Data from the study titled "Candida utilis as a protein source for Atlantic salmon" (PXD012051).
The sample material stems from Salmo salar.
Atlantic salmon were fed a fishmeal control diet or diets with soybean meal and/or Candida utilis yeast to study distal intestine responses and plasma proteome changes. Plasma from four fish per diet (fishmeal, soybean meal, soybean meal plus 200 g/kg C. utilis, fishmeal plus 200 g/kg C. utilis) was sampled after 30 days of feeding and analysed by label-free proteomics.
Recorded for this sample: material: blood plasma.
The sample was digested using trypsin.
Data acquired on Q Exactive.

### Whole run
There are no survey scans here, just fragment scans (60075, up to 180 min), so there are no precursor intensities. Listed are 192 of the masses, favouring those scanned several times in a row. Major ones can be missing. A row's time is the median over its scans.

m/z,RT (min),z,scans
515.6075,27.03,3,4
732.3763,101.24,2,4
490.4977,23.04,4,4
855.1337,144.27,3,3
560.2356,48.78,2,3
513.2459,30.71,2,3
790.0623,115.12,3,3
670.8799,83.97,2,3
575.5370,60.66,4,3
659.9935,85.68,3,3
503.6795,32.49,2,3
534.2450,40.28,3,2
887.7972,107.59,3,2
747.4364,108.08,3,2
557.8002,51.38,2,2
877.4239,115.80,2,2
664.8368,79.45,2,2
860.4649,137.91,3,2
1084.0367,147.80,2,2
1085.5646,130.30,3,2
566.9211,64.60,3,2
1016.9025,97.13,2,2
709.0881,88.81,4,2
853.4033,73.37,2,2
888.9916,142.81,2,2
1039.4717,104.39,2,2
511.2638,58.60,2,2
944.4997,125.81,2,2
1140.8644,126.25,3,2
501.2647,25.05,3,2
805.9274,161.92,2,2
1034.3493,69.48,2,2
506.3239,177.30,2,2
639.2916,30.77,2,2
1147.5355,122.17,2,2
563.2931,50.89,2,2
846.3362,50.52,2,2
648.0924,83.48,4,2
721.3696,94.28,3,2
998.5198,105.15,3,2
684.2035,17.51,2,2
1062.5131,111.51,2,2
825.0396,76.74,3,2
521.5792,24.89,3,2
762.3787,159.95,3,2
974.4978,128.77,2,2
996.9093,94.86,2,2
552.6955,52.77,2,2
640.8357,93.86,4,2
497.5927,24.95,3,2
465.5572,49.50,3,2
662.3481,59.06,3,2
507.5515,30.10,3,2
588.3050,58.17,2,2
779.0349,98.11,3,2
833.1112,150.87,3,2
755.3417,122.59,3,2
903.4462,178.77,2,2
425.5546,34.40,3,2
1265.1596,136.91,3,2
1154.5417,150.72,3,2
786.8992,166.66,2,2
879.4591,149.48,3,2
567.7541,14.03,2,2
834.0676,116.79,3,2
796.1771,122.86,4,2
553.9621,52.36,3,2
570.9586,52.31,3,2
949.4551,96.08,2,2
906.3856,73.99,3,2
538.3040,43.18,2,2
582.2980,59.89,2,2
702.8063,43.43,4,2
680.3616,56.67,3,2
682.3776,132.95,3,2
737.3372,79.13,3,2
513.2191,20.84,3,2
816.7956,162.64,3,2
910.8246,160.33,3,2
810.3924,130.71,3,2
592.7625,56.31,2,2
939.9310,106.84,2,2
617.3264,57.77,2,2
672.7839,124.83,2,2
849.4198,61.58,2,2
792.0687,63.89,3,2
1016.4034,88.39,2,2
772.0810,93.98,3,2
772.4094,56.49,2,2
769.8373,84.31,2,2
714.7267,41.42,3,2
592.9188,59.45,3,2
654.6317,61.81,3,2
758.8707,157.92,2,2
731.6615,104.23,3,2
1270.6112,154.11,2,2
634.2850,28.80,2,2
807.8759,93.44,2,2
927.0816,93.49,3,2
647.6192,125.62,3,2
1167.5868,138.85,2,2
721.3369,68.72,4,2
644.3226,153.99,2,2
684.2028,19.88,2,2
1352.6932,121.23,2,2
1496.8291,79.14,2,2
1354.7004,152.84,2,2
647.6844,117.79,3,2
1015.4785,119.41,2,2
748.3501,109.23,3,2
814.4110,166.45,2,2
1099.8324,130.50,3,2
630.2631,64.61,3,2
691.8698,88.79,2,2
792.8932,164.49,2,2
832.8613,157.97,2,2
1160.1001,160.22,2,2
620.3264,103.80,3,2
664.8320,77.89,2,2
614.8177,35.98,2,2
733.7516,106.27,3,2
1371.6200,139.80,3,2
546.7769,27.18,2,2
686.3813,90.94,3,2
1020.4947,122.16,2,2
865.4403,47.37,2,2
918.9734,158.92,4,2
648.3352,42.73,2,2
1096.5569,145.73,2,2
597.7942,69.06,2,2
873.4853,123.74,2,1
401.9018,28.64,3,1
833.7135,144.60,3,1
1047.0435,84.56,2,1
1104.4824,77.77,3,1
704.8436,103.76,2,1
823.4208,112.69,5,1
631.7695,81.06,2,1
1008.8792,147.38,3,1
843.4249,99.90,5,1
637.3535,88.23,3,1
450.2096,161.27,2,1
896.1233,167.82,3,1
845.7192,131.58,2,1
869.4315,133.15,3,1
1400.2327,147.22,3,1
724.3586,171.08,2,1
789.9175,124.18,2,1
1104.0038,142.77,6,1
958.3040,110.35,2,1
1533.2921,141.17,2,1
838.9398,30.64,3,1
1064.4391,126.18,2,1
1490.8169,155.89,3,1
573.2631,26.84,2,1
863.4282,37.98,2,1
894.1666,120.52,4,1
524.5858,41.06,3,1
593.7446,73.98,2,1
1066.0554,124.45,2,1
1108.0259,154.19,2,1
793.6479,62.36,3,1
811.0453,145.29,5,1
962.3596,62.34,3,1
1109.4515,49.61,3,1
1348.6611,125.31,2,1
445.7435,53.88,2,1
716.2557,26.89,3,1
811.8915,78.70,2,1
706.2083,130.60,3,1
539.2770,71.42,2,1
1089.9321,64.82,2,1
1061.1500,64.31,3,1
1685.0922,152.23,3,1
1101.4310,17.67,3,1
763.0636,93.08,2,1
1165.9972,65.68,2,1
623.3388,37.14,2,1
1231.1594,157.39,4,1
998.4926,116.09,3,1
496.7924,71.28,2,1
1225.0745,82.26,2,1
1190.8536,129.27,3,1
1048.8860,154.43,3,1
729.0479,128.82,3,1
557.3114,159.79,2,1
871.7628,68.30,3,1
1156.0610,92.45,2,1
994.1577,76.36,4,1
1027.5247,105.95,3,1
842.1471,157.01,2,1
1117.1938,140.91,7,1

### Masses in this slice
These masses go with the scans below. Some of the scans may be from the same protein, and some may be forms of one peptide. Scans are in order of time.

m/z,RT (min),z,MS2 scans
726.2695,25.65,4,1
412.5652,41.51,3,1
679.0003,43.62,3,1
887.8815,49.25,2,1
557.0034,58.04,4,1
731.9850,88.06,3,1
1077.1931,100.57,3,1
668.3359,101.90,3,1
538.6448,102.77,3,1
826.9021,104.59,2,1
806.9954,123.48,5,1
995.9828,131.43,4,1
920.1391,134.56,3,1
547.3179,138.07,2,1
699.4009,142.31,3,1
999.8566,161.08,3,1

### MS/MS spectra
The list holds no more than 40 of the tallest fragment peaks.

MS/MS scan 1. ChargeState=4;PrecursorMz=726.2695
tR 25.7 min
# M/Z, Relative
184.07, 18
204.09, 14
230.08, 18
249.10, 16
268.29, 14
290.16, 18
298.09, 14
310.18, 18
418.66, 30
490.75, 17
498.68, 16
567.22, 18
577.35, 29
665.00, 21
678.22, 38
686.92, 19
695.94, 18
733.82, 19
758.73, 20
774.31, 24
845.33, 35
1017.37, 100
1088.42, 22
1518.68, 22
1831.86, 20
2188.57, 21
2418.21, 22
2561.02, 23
Proposed peptides:
- NDEHAC(cam)HC(cam)SEDC(cam)LEKGDC(cam)C(cam)TNYK, fairly high, 90%
Peaks accounted for: 230.08 [b2]; 298.09 [internal C(cam)H]; 310.18 [y2]; 567.22 [b5]; 678.22 [b11 2+]; 774.31 [y12 2+]; 845.33 [y6]; 1017.37 [y8]; 1088.42 [y17 2+]

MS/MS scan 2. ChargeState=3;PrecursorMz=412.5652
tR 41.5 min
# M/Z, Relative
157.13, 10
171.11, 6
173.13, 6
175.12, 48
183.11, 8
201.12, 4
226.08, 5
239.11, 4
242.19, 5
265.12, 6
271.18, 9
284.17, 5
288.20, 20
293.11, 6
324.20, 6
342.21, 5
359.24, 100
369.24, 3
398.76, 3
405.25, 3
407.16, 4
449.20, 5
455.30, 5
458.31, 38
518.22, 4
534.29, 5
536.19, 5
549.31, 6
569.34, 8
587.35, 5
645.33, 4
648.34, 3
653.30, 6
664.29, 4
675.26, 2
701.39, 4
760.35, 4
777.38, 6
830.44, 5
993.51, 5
Proposed peptides: none found

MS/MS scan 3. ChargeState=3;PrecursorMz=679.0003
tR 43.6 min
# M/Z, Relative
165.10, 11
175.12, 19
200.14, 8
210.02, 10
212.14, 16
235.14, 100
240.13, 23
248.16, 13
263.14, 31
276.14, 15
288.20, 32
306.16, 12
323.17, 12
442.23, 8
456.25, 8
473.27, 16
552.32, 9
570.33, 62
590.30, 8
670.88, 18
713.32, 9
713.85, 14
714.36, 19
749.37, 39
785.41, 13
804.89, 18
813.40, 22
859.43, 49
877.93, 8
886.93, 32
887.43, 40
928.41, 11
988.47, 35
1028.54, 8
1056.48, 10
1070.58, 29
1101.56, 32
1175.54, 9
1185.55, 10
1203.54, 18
Proposed peptides:
- YVFQASRPGEDAGSPPQTK, fairly high, 90%
Peaks accounted for: 235.14 [a2]; 248.16 [y2]; 263.14 [b2]; 276.14 [internal FQ]; 323.17 [internal PPQ]; 456.25 [y4-NH3]; 473.27 [y4]; 570.33 [y5]; 713.85 [y14 2+]; 714.36 [y14 2+ isotope]; 749.37 [y15 2+]; 785.41 [y8]; 804.89 [y16-NH3 2+]; 813.40 [y16 2+]; 877.93 [y17-H2O 2+]; 886.93 [y17 2+]; 887.43 [y17 2+ isotope]

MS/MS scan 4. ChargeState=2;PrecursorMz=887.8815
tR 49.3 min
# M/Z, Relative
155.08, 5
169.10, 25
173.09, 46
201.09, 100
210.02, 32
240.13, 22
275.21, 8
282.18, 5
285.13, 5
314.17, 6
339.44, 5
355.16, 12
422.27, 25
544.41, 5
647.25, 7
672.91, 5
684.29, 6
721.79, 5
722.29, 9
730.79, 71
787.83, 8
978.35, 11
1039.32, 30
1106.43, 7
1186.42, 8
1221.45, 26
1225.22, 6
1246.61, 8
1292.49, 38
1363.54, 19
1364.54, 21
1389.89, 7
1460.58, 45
Proposed peptides: unassigned

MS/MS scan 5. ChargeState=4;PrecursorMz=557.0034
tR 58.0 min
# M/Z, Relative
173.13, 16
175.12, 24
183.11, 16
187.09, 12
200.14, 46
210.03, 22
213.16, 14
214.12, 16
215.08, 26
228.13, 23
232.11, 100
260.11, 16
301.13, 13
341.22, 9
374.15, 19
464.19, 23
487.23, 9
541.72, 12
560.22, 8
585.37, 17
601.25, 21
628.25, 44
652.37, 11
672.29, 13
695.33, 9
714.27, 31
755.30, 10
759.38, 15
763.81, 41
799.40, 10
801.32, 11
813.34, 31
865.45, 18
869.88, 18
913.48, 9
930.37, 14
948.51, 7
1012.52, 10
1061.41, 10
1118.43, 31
Proposed peptides:
- C(cam)VNIIVVGDHGMEEAHC(cam)ER, high, 99%
Peaks accounted for: 175.12 [y1]; 200.14 [internal NI-CO]; 213.16 [internal IV]; 214.12 [internal VN]; 228.13 [internal NI]; 232.11 [a2]; 260.11 [b2]; 301.13 [y4 2+]; 341.22 [internal NII]; 374.15 [b3]; 464.19 [y3]; 487.23 [b4]; 601.25 [y4]; 628.25 [y10 2+]; 672.29 [y5]; 714.27 [y12 2+]; 755.30 [y13-NH3 2+]; 763.81 [y13 2+]; 801.32 [y6]; 813.34 [y14 2+]; 869.88 [y15 2+]; 930.37 [y7]; 1061.41 [y8]; 1118.43 [y9]

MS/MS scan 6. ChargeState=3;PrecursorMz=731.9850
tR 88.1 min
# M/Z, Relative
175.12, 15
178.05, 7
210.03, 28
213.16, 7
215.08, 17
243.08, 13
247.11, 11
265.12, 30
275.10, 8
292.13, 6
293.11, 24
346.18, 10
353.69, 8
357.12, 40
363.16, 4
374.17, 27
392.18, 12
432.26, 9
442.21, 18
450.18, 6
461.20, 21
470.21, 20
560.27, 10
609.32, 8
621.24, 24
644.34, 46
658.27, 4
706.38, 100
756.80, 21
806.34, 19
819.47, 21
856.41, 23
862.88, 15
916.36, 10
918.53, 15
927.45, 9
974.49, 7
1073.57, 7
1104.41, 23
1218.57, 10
Proposed peptides:
- C(pyrocam)VNIIVVGDHGMEEAHC(cam)DR, medium, 75%
- something unlisted, very low, 25%
Peaks accounted for: 175.12 [y1]; 215.08 [a2]; 243.08 [b2]; 357.12 [b3]; 442.21 [a4]; 450.18 [y3]; 470.21 [b4]; 621.24 [y10 2+]; 658.27 [y5]; 756.80 [y13 2+]; 806.34 [y14 2+]; 862.88 [y15 2+]; 916.36 [y7]; 1104.41 [y9]

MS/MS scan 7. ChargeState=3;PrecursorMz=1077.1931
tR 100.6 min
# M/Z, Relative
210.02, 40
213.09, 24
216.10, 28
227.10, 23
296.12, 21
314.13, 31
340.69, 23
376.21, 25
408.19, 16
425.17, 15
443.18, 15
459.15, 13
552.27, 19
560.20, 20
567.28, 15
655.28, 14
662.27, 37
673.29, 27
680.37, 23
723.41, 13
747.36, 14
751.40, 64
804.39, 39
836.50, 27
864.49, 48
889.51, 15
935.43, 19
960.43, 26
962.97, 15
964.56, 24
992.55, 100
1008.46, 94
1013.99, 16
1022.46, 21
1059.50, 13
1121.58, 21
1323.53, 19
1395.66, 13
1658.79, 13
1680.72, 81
Proposed peptides:
- YAEENNGINVVTGPIFDNNYDGLRDTTVK at M+1, low, 45%
- YAEENN(deam)GINVVTGPIFDNNYDGLRDTTVK, very low, 10%
- something unlisted, low, 45%
Fragments explained for the leading candidate: 889.51 [y8]; 962.97 [y17 2+]; 1395.66 [y12]

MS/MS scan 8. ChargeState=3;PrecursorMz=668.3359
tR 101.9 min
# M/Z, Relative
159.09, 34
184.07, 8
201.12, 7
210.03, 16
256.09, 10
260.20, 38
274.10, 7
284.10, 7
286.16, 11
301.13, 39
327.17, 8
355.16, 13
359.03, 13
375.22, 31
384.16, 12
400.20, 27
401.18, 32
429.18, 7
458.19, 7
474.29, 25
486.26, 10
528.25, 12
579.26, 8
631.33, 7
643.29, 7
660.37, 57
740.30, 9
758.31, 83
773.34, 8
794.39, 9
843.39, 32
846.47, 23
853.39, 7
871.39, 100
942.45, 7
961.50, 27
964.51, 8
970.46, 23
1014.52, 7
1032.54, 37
Proposed peptides: no peptide assigned

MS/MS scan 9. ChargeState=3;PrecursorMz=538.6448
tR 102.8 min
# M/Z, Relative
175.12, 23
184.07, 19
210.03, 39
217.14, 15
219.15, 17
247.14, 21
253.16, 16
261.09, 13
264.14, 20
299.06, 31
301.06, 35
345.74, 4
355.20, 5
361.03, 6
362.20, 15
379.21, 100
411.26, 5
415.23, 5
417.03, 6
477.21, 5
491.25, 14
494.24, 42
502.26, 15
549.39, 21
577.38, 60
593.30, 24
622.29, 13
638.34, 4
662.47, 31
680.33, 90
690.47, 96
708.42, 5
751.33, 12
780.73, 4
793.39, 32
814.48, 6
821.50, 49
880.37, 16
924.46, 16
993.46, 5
Proposed peptides:
- IRPPLIMLSVDGFR, high, 99%
Peaks accounted for: 175.12 [y1]; 253.16 [b2-NH3]; 345.74 [b6 2+]; 379.21 [y3]; 411.26 [b7 2+]; 477.21 [y4-NH3]; 494.24 [y4]; 549.39 [a5]; 577.38 [b5]; 593.30 [y5]; 662.47 [a6]; 680.33 [y6]; 690.47 [b6]; 821.50 [b7]; 924.46 [y8]

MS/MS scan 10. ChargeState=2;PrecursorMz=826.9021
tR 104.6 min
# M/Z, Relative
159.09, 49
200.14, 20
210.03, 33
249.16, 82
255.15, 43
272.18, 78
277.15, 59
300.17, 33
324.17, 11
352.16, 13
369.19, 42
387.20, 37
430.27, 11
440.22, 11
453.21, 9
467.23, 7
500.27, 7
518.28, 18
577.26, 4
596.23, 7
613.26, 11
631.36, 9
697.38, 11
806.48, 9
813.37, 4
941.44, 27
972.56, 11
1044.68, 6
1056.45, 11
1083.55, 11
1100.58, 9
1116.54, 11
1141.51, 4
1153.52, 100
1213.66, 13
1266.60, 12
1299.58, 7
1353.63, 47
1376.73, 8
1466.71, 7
Proposed peptides:
- WLSLPDDERPYVY, high, 99%
Peaks accounted for: 159.09 [W immonium]; 272.18 [a2]; 300.17 [b2]; 369.19 [b3-H2O]; 387.20 [b3]; 577.26 [y9 2+]; 613.26 [internal PDDER]; 697.38 [y5]; 941.44 [y7]; 1056.45 [y8]; 1153.52 [y9]; 1266.60 [y10]; 1353.63 [y11]; 1466.71 [y12]

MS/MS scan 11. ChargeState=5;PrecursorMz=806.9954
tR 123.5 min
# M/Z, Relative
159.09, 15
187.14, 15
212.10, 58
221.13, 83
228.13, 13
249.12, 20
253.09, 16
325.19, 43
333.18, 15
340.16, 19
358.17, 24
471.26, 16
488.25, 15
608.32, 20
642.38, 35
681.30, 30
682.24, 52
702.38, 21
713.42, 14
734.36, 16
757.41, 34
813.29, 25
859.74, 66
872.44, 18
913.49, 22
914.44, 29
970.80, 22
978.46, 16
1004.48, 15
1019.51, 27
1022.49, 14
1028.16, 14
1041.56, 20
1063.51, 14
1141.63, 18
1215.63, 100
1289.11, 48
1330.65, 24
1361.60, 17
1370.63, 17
Proposed peptides:
- TFPNLYTLATGLYPESHGIVGNSMHDPVFDANFHLR, fairly high, 90%
Peaks accounted for: 221.13 [a2]; 249.12 [b2]; 325.19 [internal PNL]; 358.17 [internal VGNS]; 488.25 [internal PNLY]; 608.32 [y10 2+]; 702.38 [internal PNLYTL]; 734.36 [y12 2+]; 757.41 [y6]; 872.44 [y7]; 978.46 [y17 2+]; 1019.51 [y8]; 1063.51 [y19 2+]; 1215.63 [y10]; 1330.65 [y11]

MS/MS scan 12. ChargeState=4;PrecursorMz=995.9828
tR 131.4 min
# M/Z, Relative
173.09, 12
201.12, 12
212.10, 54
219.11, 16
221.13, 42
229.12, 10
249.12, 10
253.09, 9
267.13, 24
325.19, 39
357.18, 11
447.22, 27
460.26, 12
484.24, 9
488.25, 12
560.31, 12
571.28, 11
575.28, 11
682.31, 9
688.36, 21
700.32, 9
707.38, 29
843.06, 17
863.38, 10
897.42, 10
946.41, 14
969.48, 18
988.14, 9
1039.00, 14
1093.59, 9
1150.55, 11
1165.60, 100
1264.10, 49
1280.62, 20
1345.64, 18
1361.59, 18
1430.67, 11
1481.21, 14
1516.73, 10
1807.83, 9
Proposed peptides:
- TFPNLYTLATGLYPESHGIVGNSMHDPVFDANFSLR, low, 60%
- something unlisted, low, 40%
Peaks accounted for: 221.13 [a2]; 249.12 [b2]; 325.19 [internal PNL]; 488.25 [internal PNLY]; 707.38 [y6]; 969.48 [y8]; 1150.55 [y21 2+]; 1165.60 [y10]; 1280.62 [y11]

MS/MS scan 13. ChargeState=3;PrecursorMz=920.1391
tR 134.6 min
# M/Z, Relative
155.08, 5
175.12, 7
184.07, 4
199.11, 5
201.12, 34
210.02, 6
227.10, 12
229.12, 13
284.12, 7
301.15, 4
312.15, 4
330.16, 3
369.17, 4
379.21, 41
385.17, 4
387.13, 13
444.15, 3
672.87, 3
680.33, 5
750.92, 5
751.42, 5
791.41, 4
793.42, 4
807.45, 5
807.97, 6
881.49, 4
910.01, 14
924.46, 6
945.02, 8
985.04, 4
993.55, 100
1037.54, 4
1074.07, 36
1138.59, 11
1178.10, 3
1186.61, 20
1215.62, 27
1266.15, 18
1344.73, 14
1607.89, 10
Against scan 9, the neutral mass is about 1144.48 Da heavier. Recurring here: that scan's y1, y3, y6 and y8.
Proposed peptides:
- DITGPEC(cam)PAGFIRPPLIMLSVDGFR, high, 99%
Peaks accounted for: 155.08 [internal GP]; 175.12 [y1]; 199.11 [internal PE-CO]; 201.12 [a2]; 227.10 [internal PE]; 229.12 [b2]; 284.12 [internal GPE]; 312.15 [b3-H2O]; 330.16 [b3]; 369.17 [b4-H2O]; 379.21 [y3]; 385.17 [internal TGPE]; 387.13 [internal PEC(cam)]; 444.15 [internal GPEC(cam)]; 672.87 [y12 2+]; 680.33 [y6]; 750.92 [y13 2+]; 751.42 [y13 2+ isotope]; 793.42 [y7]; 807.45 [y14 2+]; 924.46 [y8]; 945.02 [y17 2+]; 985.04 [y18-NH3 2+]; 993.55 [y18 2+]; 1037.54 [y9]; 1178.10 [y21-NH3 2+]; 1186.61 [y21 2+]; 1344.73 [y12]

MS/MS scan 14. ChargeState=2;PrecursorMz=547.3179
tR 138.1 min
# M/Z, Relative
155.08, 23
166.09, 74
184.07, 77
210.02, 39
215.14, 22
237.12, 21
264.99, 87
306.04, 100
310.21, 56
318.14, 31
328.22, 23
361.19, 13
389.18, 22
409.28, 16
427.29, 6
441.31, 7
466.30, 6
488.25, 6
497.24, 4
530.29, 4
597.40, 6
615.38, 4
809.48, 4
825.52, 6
Proposed peptides:
- LTIIVGPYAF, high, 99%
Peaks accounted for: 166.09 [y1]; 215.14 [b2]; 237.12 [y2]; 310.21 [b3-H2O]; 318.14 [internal GPY]; 328.22 [b3]; 389.18 [internal GPYA]; 427.29 [internal TIIV]; 441.31 [b4]; 497.24 [y4]; 597.40 [b6]

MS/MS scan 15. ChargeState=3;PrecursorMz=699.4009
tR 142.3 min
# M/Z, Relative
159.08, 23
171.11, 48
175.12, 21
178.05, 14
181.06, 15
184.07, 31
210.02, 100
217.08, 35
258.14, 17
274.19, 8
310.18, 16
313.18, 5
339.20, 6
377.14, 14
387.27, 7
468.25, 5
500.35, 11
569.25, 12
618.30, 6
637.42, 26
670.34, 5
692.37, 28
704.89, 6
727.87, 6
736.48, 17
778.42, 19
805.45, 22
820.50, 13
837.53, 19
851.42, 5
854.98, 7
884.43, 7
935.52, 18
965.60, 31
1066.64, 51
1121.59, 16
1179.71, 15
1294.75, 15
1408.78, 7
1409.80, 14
Proposed peptides:
- VALSGLFNDLTQTVHLIVR, high, 99%
Peaks accounted for: 171.11 [b2]; 175.12 [y1]; 258.14 [internal LSG]; 274.19 [y2]; 377.14 [internal FND]; 387.27 [y3]; 500.35 [y4]; 637.42 [y5]; 704.89 [y12 2+]; 736.48 [y6]; 778.42 [y13 2+]; 820.50 [y7-NH3]; 837.53 [y7]; 854.98 [y15-NH3 2+]; 965.60 [y8]; 1066.64 [y9]; 1179.71 [y10]; 1294.75 [y11]; 1408.78 [y12]

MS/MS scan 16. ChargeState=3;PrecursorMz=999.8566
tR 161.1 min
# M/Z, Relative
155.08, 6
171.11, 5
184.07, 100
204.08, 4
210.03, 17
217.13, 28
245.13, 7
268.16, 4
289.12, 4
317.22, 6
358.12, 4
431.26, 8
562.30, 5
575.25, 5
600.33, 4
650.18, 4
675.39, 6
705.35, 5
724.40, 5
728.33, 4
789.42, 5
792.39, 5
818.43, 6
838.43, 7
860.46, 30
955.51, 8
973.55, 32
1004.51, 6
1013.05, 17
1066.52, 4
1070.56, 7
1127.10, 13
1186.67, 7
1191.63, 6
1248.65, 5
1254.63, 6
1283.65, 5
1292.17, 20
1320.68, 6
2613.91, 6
Proposed peptides:
- LGPFSNELDN(deam)PLREIDNVIGQLMNGLK, medium, 75%
- something unlisted, very low, 25%
Peaks accounted for: 155.08 [internal GP]; 171.11 [b2]; 217.13 [internal PF-CO]; 245.13 [internal PF]; 268.16 [b3]; 317.22 [y3]; 431.26 [y4]; 562.30 [y5]; 575.25 [internal PFSNE]; 675.39 [y6]; 724.40 [internal PLREID]; 728.33 [b7-NH3]; 792.39 [b14 2+]; 860.46 [y8]; 955.51 [y17 2+]; 973.55 [y9]; 1004.51 [y18-NH3 2+]; 1013.05 [y18 2+]; 1070.56 [y19 2+]; 1127.10 [y20 2+]; 1186.67 [y11]; 1191.63 [y21 2+]; 1248.65 [y22 2+]; 1283.65 [y23-NH3 2+]; 1292.17 [y23 2+]

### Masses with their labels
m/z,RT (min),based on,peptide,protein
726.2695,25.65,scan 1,NDEHAC(cam)HC(cam)SEDC(cam)LEKGDC(cam)C(cam)TNYK,a variant or close relative of enpp2l
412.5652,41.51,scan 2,unknown,-
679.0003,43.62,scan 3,YVFQASRPGEDAGSPPQTK,enpp2l
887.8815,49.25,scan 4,unknown,-
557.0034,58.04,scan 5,C(cam)VNIIVVGDHGMEEAHC(cam)ER,enpp2l
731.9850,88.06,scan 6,C(pyrocam)VNIIVVGDHGMEEAHC(cam)DR (uncertain),"a variant or close relative of enpp2l, if the peptide is right"
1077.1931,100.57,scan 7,YAEENNGINVVTGPIFDNNYDGLRDTTVK at M+1 (only a guess),"a variant or close relative of enpp2l, if the peptide is right"
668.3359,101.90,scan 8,unknown,-
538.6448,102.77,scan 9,IRPPLIMLSVDGFR,enpp2l
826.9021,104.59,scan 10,WLSLPDDERPYVY,enpp2l
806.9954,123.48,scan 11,TFPNLYTLATGLYPESHGIVGNSMHDPVFDANFHLR,a variant or close relative of enpp2l
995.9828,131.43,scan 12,TFPNLYTLATGLYPESHGIVGNSMHDPVFDANFSLR (uncertain),"enpp2l, if the peptide is right"
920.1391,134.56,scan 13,DITGPEC(cam)PAGFIRPPLIMLSVDGFR,a variant or close relative of enpp2l
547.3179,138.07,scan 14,LTIIVGPYAF,EGF-containing fibulin-like extracellular matrix protein 1 isoform X1 (A0A1S3PEA9)
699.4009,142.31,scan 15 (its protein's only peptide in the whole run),VALSGLFNDLTQTVHLIVR,havcr2 (rests on one peptide)
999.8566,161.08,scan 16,LGPFSNELDN(deam)PLREIDNVIGQLMNGLK (uncertain),"enpp2l, if the peptide is right"

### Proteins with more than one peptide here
- Scans 1, 3, 5, 9, 10, 11 and 13: 7 peptides of Ectonucleotide pyrophosphatase/phosphodiesterase family member 2 (enpp2l, A0ABM3E2E4) or of its close relatives. Scans 6, 7, 12 and 16 may belong here too.